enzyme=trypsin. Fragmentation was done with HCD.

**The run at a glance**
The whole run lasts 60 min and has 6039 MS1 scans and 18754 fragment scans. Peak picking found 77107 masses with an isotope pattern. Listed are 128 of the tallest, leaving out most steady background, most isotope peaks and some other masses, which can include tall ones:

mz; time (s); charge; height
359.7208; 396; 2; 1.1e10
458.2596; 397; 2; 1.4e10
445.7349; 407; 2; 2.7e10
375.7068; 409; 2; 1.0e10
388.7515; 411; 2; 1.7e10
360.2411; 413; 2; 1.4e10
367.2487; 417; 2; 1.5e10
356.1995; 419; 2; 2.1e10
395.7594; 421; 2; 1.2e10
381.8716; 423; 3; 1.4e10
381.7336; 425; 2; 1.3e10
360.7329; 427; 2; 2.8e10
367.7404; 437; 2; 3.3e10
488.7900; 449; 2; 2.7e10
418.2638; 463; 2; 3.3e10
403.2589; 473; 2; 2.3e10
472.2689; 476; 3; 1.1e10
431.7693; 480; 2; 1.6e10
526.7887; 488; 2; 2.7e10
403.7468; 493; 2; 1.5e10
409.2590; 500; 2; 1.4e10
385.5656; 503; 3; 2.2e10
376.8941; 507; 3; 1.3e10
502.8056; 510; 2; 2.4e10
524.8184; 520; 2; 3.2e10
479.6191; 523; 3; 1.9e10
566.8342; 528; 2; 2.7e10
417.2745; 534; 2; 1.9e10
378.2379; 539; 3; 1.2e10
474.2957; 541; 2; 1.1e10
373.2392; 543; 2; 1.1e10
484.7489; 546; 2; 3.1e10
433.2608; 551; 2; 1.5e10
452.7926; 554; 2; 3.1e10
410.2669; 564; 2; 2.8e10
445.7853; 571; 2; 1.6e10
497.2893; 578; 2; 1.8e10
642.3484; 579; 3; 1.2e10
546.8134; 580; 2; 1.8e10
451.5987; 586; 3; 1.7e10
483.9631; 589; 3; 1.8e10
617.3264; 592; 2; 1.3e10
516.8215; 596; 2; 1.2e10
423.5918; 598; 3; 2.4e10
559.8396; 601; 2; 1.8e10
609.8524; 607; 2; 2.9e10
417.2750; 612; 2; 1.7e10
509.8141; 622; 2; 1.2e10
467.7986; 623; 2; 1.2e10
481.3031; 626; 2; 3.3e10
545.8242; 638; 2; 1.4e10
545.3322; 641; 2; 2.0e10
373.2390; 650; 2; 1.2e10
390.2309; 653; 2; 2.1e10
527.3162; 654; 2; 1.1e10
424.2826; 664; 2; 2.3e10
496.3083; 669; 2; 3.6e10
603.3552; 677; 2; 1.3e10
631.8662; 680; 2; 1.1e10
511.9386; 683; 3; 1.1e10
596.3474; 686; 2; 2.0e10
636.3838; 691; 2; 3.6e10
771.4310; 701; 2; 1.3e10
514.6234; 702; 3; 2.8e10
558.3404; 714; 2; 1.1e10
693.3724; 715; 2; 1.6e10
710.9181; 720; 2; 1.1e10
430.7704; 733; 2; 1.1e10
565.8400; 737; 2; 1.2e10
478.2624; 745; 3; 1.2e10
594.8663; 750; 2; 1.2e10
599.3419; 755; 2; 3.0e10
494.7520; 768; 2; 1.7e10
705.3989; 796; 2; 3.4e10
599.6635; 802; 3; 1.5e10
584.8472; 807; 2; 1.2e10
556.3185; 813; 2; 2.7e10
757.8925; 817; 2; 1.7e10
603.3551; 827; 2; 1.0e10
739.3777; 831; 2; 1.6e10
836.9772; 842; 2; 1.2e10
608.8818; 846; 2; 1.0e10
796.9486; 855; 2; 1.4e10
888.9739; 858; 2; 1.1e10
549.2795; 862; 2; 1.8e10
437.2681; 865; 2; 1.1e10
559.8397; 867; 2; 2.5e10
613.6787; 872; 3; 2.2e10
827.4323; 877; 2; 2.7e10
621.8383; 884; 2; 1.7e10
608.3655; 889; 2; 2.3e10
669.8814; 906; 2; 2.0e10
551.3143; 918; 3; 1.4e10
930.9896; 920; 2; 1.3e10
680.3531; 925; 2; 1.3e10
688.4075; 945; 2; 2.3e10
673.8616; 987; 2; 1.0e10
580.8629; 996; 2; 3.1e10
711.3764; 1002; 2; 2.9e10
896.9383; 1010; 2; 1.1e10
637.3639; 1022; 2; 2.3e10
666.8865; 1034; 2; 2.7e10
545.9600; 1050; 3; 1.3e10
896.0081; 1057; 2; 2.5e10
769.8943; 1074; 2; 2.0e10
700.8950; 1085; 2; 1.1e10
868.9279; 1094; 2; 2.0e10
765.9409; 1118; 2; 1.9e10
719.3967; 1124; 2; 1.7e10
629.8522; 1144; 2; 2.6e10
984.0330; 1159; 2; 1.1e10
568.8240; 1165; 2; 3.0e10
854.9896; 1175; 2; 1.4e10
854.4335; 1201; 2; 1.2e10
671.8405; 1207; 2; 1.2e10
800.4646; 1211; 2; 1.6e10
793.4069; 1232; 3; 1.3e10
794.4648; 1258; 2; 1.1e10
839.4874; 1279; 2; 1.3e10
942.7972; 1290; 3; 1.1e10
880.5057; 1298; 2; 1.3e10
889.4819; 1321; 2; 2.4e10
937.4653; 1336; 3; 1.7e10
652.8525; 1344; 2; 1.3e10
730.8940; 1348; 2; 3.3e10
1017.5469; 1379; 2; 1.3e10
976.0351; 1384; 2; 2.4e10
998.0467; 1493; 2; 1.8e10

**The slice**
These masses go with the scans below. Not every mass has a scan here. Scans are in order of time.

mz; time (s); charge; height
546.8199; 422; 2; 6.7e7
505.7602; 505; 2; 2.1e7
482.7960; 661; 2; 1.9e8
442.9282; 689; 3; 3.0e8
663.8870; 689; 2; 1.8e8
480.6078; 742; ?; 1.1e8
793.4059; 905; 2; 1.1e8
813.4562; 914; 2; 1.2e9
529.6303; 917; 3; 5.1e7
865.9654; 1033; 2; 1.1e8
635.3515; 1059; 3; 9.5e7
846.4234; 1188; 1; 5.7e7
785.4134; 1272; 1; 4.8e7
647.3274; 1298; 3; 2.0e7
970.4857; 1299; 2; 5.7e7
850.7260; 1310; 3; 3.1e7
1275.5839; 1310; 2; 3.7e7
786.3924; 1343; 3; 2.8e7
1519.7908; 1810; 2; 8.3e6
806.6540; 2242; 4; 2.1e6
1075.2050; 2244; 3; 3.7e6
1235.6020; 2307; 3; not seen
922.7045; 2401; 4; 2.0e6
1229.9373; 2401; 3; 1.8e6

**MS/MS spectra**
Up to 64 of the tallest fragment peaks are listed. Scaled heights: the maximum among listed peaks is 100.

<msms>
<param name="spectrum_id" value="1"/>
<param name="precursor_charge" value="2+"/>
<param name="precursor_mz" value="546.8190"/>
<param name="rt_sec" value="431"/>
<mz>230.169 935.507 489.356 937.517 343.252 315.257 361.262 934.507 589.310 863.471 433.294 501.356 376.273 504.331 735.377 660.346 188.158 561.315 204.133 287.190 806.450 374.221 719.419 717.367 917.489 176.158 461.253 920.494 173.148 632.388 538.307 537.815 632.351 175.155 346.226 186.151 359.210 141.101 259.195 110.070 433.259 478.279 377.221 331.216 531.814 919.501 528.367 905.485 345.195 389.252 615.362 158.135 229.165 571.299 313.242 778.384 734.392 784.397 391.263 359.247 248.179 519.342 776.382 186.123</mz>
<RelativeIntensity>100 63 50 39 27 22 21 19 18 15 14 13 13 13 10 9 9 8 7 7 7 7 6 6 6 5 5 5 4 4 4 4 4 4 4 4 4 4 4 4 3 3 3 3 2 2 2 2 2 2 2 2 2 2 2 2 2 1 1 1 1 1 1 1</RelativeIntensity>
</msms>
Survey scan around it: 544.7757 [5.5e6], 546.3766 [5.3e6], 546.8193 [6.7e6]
Peak annotations: 376.27 [y_1], 433.29 [y_2], 504.33 [y_3], 632.39 [y_4], 719.42 [y_5], 806.45 [y_6], 287.19 [b_1], 374.22 [b_2], 461.25 [b_3], 589.31 [b_4], 660.35 [b_5], 717.37 [b_6], 359.25 [y_1-NH3], 615.36 [y_4-NH3], 571.30 [b_4-H2O], 259.20 [a_1], 346.23 [a_2], 433.26 [a_3], 561.32 [a_4], 632.35 [a_5], 537.82 [precursor-H2O^2], 538.31 [precursor-NH3^2], 230.17 [tag ion]
Candidates:
#1 [TMT6plex]-GSSQAGK[TMT6plex], probability 99%

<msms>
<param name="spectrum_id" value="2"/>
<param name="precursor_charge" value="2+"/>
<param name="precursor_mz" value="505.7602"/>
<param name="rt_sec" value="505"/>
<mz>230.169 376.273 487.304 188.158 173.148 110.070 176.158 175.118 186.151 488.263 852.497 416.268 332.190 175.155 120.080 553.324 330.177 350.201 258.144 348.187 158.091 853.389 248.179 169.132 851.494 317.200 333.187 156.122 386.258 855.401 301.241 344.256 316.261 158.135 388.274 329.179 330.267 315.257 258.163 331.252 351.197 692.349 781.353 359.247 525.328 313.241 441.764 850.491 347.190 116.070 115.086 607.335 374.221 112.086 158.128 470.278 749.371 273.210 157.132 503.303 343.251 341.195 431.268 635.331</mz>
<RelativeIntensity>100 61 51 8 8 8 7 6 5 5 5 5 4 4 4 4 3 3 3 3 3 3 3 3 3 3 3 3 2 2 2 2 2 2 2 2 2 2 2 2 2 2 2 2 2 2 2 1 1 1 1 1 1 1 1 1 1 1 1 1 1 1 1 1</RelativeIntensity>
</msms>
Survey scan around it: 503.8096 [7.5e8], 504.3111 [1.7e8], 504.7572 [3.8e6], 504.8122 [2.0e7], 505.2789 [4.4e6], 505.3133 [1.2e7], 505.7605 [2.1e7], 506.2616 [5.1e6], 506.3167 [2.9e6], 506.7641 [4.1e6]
Peak annotations: 175.12 [y_1], 317.20 [b_1], 374.22 [b_2], 488.26 [b_3], 635.33 [b_4], 692.35 [b_5], 749.37 [b_6], 158.09 [y_1-NH3], 607.34 [a_4], 112.09 [immonium R-NH3], 120.08 [immonium F], 230.17 [tag ion]
Candidates:
#1 [TMT6plex]-SGNFGGSR, probability 90%

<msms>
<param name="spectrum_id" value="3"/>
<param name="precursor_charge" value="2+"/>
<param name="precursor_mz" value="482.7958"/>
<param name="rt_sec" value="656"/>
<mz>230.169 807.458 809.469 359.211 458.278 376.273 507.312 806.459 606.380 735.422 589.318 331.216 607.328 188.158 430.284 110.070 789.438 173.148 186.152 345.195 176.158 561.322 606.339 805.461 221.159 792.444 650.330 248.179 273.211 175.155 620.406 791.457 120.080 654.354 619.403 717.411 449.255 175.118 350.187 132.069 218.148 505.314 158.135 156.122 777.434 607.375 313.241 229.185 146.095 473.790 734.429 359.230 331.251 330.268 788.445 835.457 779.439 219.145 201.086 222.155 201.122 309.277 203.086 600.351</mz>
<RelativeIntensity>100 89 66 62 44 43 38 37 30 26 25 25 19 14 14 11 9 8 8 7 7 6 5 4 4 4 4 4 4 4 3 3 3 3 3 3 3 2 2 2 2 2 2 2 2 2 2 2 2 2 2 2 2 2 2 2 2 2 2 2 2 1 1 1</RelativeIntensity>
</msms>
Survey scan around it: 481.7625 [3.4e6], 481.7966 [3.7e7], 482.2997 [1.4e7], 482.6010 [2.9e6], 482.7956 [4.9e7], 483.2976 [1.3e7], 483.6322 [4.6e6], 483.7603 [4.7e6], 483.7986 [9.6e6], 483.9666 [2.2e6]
Peak annotations: no assignments
Candidates: unassigned

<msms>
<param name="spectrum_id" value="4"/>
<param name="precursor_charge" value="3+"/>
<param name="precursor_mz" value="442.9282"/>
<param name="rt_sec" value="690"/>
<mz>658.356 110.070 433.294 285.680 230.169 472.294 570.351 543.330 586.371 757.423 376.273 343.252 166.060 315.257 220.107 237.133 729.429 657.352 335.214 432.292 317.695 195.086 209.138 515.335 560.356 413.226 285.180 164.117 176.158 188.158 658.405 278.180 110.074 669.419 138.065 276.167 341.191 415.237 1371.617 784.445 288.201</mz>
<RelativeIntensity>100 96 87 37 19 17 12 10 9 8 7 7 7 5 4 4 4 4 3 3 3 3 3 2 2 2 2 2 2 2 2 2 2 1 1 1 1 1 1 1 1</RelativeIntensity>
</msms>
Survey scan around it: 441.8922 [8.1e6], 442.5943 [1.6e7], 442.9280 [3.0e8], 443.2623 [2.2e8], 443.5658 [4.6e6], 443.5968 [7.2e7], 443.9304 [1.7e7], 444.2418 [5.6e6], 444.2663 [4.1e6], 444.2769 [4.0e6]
Peak annotations: 376.27 [y_1], 433.29 [y_2], 570.35 [y_3], 285.68 [y_3^2], 669.42 [y_4], 335.21 [y_4^2], 784.45 [y_5], 343.25 [b_1], 472.29 [b_2], 543.33 [b_3], 658.36 [b_4], 757.42 [b_5], 315.26 [a_1], 515.34 [a_3], 729.43 [a_5], 195.09 [HG internal], 209.14 [VH-CO internal], 237.13 [VH internal], 110.07 [immonium H], 230.17 [tag ion]
Candidates:
#1 [TMT6plex]-LEADVHGK[TMT6plex], probability 99%

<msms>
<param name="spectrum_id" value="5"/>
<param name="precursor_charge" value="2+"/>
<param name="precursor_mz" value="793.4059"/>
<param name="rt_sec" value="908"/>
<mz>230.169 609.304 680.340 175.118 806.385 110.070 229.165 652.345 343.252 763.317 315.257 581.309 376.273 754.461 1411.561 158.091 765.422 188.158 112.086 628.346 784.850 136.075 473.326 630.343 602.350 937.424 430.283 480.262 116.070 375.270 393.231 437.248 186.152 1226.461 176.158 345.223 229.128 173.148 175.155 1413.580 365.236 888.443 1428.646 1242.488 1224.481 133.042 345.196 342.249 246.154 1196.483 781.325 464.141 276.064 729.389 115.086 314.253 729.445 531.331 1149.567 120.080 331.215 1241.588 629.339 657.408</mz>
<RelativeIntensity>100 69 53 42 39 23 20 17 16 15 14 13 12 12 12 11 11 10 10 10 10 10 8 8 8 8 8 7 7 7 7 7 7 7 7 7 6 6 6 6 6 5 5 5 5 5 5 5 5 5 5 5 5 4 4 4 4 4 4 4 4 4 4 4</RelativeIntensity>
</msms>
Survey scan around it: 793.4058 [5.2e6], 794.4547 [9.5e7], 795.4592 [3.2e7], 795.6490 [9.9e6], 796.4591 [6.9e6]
Peak annotations: no assignments
Candidates: none found

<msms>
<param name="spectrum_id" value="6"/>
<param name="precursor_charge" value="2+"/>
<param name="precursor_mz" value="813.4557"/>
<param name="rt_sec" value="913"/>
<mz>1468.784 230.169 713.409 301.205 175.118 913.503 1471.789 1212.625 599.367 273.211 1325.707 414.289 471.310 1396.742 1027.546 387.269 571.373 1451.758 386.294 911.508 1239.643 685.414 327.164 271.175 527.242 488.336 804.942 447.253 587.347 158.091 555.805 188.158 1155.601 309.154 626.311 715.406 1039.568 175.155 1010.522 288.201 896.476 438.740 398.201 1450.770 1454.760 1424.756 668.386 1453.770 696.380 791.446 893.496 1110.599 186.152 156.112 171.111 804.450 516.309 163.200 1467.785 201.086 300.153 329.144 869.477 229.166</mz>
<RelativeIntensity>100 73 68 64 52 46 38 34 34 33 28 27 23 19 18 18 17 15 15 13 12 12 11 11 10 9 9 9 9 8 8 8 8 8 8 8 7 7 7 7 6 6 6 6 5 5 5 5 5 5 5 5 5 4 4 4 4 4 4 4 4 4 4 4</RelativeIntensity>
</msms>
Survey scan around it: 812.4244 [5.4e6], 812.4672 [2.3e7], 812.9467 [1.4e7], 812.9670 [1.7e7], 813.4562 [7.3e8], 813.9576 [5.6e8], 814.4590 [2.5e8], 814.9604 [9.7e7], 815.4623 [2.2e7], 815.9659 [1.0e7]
Peak annotations: 175.12 [y_1], 288.20 [y_2], 387.27 [y_3], 516.31 [y_4], 587.35 [y_5], 715.41 [y_6], 913.50 [y_8], 1027.55 [y_9], 1155.60 [y_10], 1212.63 [y_11], 1325.71 [y_12], 301.21 [b_1], 414.29 [b_2], 471.31 [b_3], 599.37 [b_4], 713.41 [b_5], 911.51 [b_7], 1039.57 [b_8], 1110.60 [b_9], 1239.64 [b_10], 158.09 [y_1-NH3], 271.18 [y_2-NH3], 896.48 [y_8-NH3], 1010.52 [y_9-NH3], 696.38 [b_5-NH3], 893.50 [b_7-H2O], 273.21 [a_1], 386.29 [a_2], 571.37 [a_4], 685.41 [a_5], 804.45 [precursor-H2O^2], 804.94 [precursor-NH3^2], 171.11 [LG internal], 201.09 [AE internal], 300.15 [AEV internal], 309.15 [PTQ-H2O internal], 327.16 [PTQ internal], 329.14 [QAE internal], 398.20 [PTQA internal], 527.24 [PTQAE internal], 626.31 [PTQAEV internal], 230.17 [tag ion]
Candidates:
#1 [TMT6plex]-ALGQNPTQAEVLR, probability 99%

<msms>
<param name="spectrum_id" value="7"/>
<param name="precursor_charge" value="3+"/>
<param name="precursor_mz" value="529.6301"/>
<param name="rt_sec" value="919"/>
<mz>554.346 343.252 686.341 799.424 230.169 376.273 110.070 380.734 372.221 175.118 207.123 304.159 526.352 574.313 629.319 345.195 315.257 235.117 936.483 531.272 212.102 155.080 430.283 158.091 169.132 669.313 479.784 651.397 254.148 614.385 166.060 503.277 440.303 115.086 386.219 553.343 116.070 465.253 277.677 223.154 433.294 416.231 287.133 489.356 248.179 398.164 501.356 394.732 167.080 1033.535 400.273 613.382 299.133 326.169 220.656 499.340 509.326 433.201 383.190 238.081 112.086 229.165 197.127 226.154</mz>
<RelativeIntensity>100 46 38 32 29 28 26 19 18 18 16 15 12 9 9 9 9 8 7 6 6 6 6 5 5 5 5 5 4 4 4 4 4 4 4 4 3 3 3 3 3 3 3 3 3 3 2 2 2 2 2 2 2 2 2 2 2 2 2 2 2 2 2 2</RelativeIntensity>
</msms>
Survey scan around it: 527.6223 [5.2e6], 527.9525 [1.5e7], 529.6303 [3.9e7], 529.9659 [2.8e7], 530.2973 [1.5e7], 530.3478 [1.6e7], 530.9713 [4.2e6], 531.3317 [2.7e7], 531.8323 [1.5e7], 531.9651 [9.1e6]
Peak annotations: 175.12 [y_1], 304.16 [y_2], 433.20 [y_3], 629.32 [y_5], 686.34 [y_6], 799.42 [y_7], 936.48 [y_8], 1033.54 [y_9], 343.25 [b_1], 440.30 [b_2], 554.35 [b_3], 651.40 [b_4], 394.73 [b_5^2], 479.78 [b_7^2], 158.09 [y_1-NH3], 287.13 [y_2-NH3], 669.31 [y_6-NH3], 386.22 [b_5-NH3^2], 315.26 [a_1], 526.35 [a_3], 155.08 [GP internal], 169.13 [PV-CO internal], 197.13 [PV internal], 207.12 [PH-CO internal], 212.10 [PN internal], 235.12 [PH internal], 254.15 [GPV internal], 326.17 [PVE internal], 383.19 [GPVE internal], 110.07 [immonium H], 112.09 [immonium R-NH3], 230.17 [tag ion]
Candidates:
#1 [TMT6plex]-LPNPHLGPVEER, probability 50%
#2 [TMT6plex]-IPNPHLGPVEER, probability 50%

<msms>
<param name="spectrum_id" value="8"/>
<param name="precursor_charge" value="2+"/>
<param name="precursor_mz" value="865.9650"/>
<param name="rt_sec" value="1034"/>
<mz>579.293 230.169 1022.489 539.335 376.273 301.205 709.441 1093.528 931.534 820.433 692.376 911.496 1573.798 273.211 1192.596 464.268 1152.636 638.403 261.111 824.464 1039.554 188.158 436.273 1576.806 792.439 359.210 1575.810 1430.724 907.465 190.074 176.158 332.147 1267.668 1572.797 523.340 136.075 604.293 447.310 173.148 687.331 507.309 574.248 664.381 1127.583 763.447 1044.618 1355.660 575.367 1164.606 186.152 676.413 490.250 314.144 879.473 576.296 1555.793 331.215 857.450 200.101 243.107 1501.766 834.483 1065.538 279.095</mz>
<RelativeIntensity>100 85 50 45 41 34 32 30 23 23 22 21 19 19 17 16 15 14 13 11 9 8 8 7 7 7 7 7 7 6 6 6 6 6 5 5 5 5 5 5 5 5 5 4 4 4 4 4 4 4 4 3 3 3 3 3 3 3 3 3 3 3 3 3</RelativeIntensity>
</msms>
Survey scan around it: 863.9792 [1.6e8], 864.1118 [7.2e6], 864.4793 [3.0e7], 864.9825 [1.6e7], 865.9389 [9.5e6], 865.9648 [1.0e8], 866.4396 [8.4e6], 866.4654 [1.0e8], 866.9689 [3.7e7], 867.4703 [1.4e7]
Peak annotations: 376.27 [y_1], 539.34 [y_2], 638.40 [y_3], 709.44 [y_4], 824.46 [y_5], 911.50 [y_6], 1039.55 [y_7], 1152.64 [y_8], 1267.67 [y_9], 1430.72 [y_10], 301.21 [b_1], 464.27 [b_2], 579.29 [b_3], 692.38 [b_4], 820.43 [b_5], 907.47 [b_6], 1022.49 [b_7], 1093.53 [b_8], 1192.60 [b_9], 1355.66 [b_10], 273.21 [a_1], 436.27 [a_2], 664.38 [a_4], 792.44 [a_5], 879.47 [a_6], 1065.54 [a_8], 1164.61 [a_9], 857.45 [precursor-NH3^2], 279.10 [YD internal], 136.08 [immonium Y], 230.17 [tag ion]
Candidates:
#1 [TMT6plex]-AYDLQSDAVYK[TMT6plex], probability 99%

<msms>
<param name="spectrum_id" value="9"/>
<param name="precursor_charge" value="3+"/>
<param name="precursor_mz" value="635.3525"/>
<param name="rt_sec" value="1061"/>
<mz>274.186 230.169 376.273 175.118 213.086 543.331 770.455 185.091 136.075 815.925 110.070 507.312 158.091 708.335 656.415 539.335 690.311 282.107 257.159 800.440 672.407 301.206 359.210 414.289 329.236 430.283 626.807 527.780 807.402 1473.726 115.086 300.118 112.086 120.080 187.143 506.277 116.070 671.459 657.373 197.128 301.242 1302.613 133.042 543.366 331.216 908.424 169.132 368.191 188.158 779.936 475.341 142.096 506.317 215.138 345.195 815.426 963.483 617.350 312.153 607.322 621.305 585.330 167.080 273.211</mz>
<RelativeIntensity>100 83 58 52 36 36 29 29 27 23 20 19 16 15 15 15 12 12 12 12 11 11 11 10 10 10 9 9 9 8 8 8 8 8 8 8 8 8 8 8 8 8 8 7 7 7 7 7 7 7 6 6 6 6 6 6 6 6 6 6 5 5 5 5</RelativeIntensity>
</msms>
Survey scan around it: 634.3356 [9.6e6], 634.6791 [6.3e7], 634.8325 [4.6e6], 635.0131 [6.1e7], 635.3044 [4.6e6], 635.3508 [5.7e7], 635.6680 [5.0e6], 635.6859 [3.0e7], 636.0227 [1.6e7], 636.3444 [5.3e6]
Peak annotations: 376.27 [y_1], 539.34 [y_2], 301.21 [b_1], 414.29 [b_2], 543.33 [b_3], 656.42 [b_4], 770.46 [b_5], 1473.73 [y_11-NH3], 273.21 [a_1], 282.11 [PDS-H2O internal], 300.12 [PDS internal], 136.08 [immonium Y], 230.17 [tag ion]
Candidates:
#1 [TMT6plex]-AIEINPDSAQPYK[TMT6plex], probability 80%

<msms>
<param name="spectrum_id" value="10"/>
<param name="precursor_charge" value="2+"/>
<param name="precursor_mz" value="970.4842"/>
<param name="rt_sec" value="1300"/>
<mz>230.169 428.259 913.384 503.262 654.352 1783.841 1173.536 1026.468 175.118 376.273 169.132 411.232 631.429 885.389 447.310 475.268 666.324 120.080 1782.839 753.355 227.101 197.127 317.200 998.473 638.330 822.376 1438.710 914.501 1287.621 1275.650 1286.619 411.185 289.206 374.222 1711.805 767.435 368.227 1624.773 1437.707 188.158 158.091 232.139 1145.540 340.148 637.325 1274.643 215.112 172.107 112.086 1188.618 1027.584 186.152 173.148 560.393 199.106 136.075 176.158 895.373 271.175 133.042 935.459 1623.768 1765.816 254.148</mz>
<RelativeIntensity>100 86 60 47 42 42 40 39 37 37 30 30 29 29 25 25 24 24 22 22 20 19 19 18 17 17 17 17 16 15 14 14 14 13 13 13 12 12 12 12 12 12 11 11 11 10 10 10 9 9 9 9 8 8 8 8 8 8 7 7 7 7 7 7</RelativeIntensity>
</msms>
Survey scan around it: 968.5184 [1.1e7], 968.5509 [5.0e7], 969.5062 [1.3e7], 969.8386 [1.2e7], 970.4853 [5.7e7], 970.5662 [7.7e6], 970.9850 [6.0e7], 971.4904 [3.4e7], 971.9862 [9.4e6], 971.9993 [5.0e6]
Peak annotations: 175.12 [y_1], 232.14 [y_2], 428.26 [y_4], 654.35 [y_6], 767.44 [y_7], 914.50 [y_8], 1027.58 [y_9], 1274.64 [y_11], 1437.71 [y_12], 1623.77 [y_14], 317.20 [b_1], 374.22 [b_2], 503.26 [b_3], 666.32 [b_4], 753.36 [b_5], 913.38 [b_6], 1026.47 [b_7], 1173.54 [b_8], 1286.62 [b_9], 158.09 [y_1-NH3], 215.11 [y_2-NH3], 411.23 [y_4-NH3], 637.33 [y_6-NH3], 895.37 [b_6-H2O], 289.21 [a_1], 475.27 [a_3], 638.33 [a_4], 885.39 [a_6], 998.47 [a_7], 1145.54 [a_8], 169.13 [PV-CO internal], 197.13 [PV internal], 199.11 [PE-CO internal], 227.10 [PE internal], 254.15 [PVG internal], 112.09 [immonium R-NH3], 120.08 [immonium F], 133.04 [immonium C(cam)], 136.08 [immonium Y], 230.17 [tag ion], 1275.65 [y_11 13C], 1287.62 [b_9 13C], 1438.71 [y_12 13C], 1624.77 [y_14 13C]
Candidates:
#1 [TMT6plex]-SGEYSC[Carbamidomethyl]IFLPEPVGR, probability 99%

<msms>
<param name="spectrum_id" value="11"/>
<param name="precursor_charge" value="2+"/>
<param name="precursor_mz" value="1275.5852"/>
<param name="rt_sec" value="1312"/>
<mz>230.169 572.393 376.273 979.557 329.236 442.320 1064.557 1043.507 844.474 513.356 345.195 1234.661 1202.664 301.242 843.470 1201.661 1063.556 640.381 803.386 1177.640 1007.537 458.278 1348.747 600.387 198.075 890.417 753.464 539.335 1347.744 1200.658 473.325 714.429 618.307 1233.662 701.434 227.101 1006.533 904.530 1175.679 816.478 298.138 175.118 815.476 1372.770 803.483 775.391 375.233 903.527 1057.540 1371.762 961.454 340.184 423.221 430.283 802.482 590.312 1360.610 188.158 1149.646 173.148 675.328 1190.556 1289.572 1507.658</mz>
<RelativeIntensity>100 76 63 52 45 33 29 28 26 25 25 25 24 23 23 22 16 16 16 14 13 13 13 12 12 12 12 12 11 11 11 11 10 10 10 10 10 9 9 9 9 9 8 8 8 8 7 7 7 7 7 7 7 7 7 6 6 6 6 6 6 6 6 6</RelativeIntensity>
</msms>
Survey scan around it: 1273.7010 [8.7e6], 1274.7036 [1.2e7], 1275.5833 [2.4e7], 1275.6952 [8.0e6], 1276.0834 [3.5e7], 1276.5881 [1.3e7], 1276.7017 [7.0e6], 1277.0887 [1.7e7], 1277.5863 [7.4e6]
Peak annotations: 175.12 [y_1], 375.23 [y_3], 1043.51 [y_8], 1289.57 [y_10], 1360.61 [y_11], 345.20 [b_1], 458.28 [b_2], 618.31 [b_3], 675.33 [b_4], 803.39 [b_5], 890.42 [b_6], 961.45 [b_7], 1190.56 [b_9], 1507.66 [b_12], 430.28 [a_2], 590.31 [a_3], 775.39 [a_5], 230.17 [tag ion]
Candidates:
#1 [TMT6plex]-DLC[Carbamidomethyl]GQSATQAMDQYTFELSR, probability 99%

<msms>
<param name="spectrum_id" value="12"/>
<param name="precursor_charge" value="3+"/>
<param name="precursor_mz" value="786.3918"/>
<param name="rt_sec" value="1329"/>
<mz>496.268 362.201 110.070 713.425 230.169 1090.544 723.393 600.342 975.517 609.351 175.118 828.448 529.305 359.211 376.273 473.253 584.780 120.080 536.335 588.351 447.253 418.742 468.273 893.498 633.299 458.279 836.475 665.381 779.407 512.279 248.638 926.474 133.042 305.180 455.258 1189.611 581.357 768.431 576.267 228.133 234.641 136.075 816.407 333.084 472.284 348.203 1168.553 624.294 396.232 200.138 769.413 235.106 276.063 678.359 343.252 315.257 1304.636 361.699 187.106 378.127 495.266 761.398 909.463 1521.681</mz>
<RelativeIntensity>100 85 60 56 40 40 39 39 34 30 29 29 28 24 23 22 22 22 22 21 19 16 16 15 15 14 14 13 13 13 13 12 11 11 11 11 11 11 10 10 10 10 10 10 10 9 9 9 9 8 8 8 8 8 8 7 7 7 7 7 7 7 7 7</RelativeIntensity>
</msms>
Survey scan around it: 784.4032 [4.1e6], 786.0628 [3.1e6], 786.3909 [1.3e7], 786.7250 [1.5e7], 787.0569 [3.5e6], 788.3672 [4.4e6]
Peak annotations: 175.12 [y_1], 472.28 [y_4], 529.31 [y_5], 600.34 [y_6], 713.43 [y_7], 828.45 [y_8], 975.52 [y_9], 1090.54 [y_10], 1189.61 [y_11], 1304.64 [y_12], 1521.68 [y_14], 359.21 [b_1], 496.27 [b_2], 248.64 [b_2^2], 609.35 [b_3], 305.18 [b_3^2], 723.39 [b_4], 362.20 [b_4^2], 836.48 [b_5], 418.74 [b_5^2], 893.50 [b_6], 447.25 [b_6^2], 1168.55 [b_8], 584.78 [b_8^2], 455.26 [y_4-NH3], 228.13 [y_4-NH3^2], 512.28 [y_5-NH3], 576.27 [b_8-NH3^2], 468.27 [a_2], 581.36 [a_3], 276.06 [C[Carbamidomethyl]D internal], 333.08 [GC[Carbamidomethyl]D internal], 378.13 [DFD internal], 110.07 [immonium H], 120.08 [immonium F], 133.04 [immonium C(cam)], 230.17 [tag ion]
Candidates:
#1 [TMT6plex]-EHINLGC[Carbamidomethyl]DVDFDIAGPSIR, probability 99%

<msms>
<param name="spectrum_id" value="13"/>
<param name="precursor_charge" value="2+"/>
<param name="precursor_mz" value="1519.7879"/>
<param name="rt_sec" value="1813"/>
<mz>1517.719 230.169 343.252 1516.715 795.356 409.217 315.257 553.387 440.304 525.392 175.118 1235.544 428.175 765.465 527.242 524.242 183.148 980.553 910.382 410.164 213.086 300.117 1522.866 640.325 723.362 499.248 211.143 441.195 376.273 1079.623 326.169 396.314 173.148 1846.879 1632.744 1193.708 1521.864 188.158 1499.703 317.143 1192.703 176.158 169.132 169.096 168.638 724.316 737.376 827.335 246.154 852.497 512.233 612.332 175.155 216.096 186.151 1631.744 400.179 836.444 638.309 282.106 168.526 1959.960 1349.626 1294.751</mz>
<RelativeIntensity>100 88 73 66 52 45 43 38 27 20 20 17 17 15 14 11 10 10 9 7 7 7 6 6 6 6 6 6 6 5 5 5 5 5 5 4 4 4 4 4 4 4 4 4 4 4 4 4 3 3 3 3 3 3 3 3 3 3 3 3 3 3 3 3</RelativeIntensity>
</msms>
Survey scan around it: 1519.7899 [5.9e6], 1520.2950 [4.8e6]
Peak annotations: 175.12 [y_1], 246.15 [y_2], 409.22 [y_3], 524.24 [y_4], 724.32 [y_6], 795.36 [y_7], 910.38 [y_8], 1235.54 [y_11], 1516.72 [y_14], 1631.74 [y_15], 343.25 [b_1], 440.30 [b_2], 553.39 [b_3], 765.47 [b_5], 852.50 [b_6], 980.55 [b_7], 1079.62 [b_8], 1192.70 [b_9], 1521.86 [b_12], 1499.70 [y_14-NH3], 315.26 [a_1], 525.39 [a_3], 169.10 [PA internal], 183.15 [PI-CO internal], 211.14 [PI internal], 213.09 [PD internal], 216.10 [SQ internal], 282.11 [PDS-H2O internal], 300.12 [PDS internal], 326.17 [IPD internal], 428.18 [PDSQ internal], 441.20 [PVED internal], 512.23 [PVEDA internal], 527.24 [PDSQV internal], 638.31 [PIPDSQ internal], 640.33 [PDSQVL internal], 230.17 [tag ion], 1193.71 [b_9 13C], 1517.72 [y_14 13C], 1522.87 [b_12 13C], 1632.74 [y_15 13C]
Candidates:
#1 [TMT6plex]-LPIPDSQVLTIDPALPVEDAAEDYAR picked at isotope +1, probability 99%

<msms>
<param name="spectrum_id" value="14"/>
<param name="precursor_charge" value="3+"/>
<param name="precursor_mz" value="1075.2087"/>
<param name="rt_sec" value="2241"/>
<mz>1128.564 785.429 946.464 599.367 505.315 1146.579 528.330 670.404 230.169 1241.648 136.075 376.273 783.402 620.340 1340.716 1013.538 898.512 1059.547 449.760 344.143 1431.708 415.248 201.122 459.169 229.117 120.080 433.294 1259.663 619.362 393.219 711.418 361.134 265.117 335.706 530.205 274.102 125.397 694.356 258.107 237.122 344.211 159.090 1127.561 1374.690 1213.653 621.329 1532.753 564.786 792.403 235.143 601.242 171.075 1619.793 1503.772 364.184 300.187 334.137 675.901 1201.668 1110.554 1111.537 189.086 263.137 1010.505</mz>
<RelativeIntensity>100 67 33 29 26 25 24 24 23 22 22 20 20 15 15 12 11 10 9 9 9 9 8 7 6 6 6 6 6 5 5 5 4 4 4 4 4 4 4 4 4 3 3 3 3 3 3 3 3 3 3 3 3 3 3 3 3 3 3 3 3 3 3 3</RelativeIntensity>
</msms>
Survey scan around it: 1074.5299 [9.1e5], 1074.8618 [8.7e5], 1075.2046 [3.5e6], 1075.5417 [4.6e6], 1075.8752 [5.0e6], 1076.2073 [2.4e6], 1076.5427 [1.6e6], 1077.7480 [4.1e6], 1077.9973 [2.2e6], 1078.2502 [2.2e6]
Peak annotations: 376.27 [y_1], 505.32 [y_2], 620.34 [y_3], 783.40 [y_4], 946.46 [y_5], 1059.55 [y_6], 1146.58 [y_7], 1259.66 [y_8], 1374.69 [y_9], 1431.71 [y_10], 1532.75 [y_11], 1619.79 [y_12], 344.21 [b_1], 415.25 [b_2], 528.33 [b_3], 599.37 [b_4], 670.40 [b_5], 785.43 [b_6], 898.51 [b_7], 1013.54 [b_8], 1128.56 [b_9], 1241.65 [b_10], 1340.72 [b_11], 1503.77 [b_12], 564.79 [y_7-H2O^2], 621.33 [y_8-H2O^2], 1110.55 [b_9-H2O], 1111.54 [b_9-NH3], 1213.65 [a_10], 171.08 [TS-H2O internal], 189.09 [TS internal], 201.12 [IS internal], 229.12 [DI internal], 235.14 [VY-CO internal], 237.12 [YT-CO internal], 258.11 [AAD internal], 263.14 [VY internal], 265.12 [YT internal], 274.10 [TGD internal], 344.14 [DID internal], 361.13 [STGD internal], 364.18 [VYT internal], 459.17 [DIDD internal], 136.08 [immonium Y], 230.17 [tag ion]
Candidates:
#1 [TMT6plex]-NALAADIDDIVYTSTGDISIYYDEK[TMT6plex], probability 99%

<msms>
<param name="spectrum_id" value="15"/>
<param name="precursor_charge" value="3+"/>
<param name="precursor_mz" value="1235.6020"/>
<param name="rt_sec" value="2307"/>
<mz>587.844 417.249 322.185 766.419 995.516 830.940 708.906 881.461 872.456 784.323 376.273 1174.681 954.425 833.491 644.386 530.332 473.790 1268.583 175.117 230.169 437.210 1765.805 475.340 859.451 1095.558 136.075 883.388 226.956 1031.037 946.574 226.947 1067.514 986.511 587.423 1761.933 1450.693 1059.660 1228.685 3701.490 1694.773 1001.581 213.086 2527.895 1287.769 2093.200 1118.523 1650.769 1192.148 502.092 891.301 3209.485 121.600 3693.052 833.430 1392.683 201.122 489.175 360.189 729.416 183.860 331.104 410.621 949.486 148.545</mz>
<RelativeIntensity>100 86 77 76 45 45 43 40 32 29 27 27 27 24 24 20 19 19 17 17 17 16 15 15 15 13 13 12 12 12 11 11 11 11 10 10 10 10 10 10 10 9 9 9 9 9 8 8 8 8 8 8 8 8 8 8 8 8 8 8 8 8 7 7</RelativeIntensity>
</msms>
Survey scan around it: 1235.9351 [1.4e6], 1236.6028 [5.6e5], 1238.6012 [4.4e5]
Peak annotations: 175.12 [y_1], 322.19 [y_2], 437.21 [y_3], 784.32 [y_6], 883.39 [y_7], 954.43 [y_8], 1067.51 [y_9], 1268.58 [y_11], 587.42 [b_1], 833.49 [b_3], 417.25 [b_3^2], 946.57 [b_4], 473.79 [b_4^2], 1059.66 [b_5], 530.33 [b_5^2], 1174.68 [b_6], 587.84 [b_6^2], 1287.77 [b_7], 644.39 [b_7^2], 708.91 [b_8^2], 766.42 [b_9^2], 830.94 [b_10^2], 1761.93 [b_11], 881.46 [b_11^2], 995.52 [b_13^2], 1031.04 [b_14^2], 1095.56 [b_15^2], 1450.69 [y_13-CH4SO], 1650.77 [y_15-CH4SO], 872.46 [b_11-H2O^2], 986.51 [b_13-H2O^2], 201.12 [SL internal], 230.17 [tag ion]
Candidates:
#1 [TMT6plex]-K[TMT6plex]MDLIDLEDETIDAEVM[Oxidation]NSLAVTMDDFR picked at isotope +1, probability 99%

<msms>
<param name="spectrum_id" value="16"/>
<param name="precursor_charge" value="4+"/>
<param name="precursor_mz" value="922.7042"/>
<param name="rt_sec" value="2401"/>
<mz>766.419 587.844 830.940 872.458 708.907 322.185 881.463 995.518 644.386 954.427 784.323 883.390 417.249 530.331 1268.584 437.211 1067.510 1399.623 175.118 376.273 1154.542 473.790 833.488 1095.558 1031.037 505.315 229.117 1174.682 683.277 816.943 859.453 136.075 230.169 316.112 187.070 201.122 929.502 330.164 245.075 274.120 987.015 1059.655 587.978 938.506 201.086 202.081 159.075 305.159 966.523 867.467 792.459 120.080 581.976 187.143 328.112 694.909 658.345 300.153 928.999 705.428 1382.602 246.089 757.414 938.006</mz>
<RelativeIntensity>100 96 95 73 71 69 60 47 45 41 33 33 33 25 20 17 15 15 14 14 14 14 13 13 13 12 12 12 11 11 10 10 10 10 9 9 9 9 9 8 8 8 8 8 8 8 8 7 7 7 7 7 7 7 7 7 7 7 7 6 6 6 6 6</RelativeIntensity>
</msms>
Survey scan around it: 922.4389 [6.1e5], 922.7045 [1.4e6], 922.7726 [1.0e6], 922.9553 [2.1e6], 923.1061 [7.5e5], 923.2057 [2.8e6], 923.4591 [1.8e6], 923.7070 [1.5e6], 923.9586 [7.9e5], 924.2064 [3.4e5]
Peak annotations: 175.12 [y_1], 322.19 [y_2], 437.21 [y_3], 683.28 [y_5], 784.32 [y_6], 883.39 [y_7], 954.43 [y_8], 1067.51 [y_9], 1154.54 [y_10], 1268.58 [y_11], 1399.62 [y_12], 833.49 [b_3], 417.25 [b_3^2], 473.79 [b_4^2], 1059.66 [b_5], 530.33 [b_5^2], 1174.68 [b_6], 587.84 [b_6^2], 644.39 [b_7^2], 708.91 [b_8^2], 766.42 [b_9^2], 830.94 [b_10^2], 881.46 [b_11^2], 938.01 [b_12^2], 995.52 [b_13^2], 1031.04 [b_14^2], 1095.56 [b_15^2], 305.16 [y_2-NH3], 1382.60 [y_12-NH3], 757.41 [b_9-H2O^2], 872.46 [b_11-H2O^2], 929.00 [b_12-H2O^2], 159.08 [DA-CO internal], 187.07 [DA internal], 201.09 [AE internal], 201.12 [SL internal], 202.08 [NS internal], 229.12 [DL internal], 245.08 [ED internal], 246.09 [MN internal], 300.15 [IDA internal], 316.11 [DAE internal], 330.16 [TID internal], 120.08 [immonium F], 230.17 [tag ion], 929.50 [b_12-H2O^2 13C], 938.51 [b_12^2 13C]
Candidates:
#1 [TMT6plex]-K[TMT6plex]MDLIDLEDETIDAEVMNSLAVTMDDFR, probability 99%

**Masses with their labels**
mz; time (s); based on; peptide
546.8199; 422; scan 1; [TMT6plex]-GSSQAGK[TMT6plex]
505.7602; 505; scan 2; [TMT6plex]-SGNFGGSR
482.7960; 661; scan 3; no label
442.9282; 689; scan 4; [TMT6plex]-LEADVHGK[TMT6plex]
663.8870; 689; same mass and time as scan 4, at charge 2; [TMT6plex]-LEADVHGK[TMT6plex]
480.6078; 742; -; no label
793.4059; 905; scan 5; no label
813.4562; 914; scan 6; [TMT6plex]-ALGQNPTQAEVLR
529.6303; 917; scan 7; [TMT6plex]-LPNPHLGPVEER (I or L uncertain)
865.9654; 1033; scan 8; [TMT6plex]-AYDLQSDAVYK[TMT6plex]
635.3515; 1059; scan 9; [TMT6plex]-AIEINPDSAQPYK[TMT6plex] (uncertain)
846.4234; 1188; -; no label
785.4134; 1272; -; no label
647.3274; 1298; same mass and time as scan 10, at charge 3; [TMT6plex]-SGEYSC[Carbamidomethyl]IFLPEPVGR
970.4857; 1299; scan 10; [TMT6plex]-SGEYSC[Carbamidomethyl]IFLPEPVGR
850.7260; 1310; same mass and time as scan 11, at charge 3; [TMT6plex]-DLC[Carbamidomethyl]GQSATQAMDQYTFELSR
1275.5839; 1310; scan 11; [TMT6plex]-DLC[Carbamidomethyl]GQSATQAMDQYTFELSR
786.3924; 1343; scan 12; [TMT6plex]-EHINLGC[Carbamidomethyl]DVDFDIAGPSIR
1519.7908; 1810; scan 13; [TMT6plex]-LPIPDSQVLTIDPALPVEDAAEDYAR picked at isotope +1
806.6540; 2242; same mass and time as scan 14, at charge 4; [TMT6plex]-NALAADIDDIVYTSTGDISIYYDEK[TMT6plex]
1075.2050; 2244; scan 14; [TMT6plex]-NALAADIDDIVYTSTGDISIYYDEK[TMT6plex]
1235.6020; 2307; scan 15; [TMT6plex]-K[TMT6plex]MDLIDLEDETIDAEVM[Oxidation]NSLAVTMDDFR picked at isotope +1
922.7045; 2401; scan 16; [TMT6plex]-K[TMT6plex]MDLIDLEDETIDAEVMNSLAVTMDDFR
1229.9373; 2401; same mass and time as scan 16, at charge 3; [TMT6plex]-K[TMT6plex]MDLIDLEDETIDAEVMNSLAVTMDDFR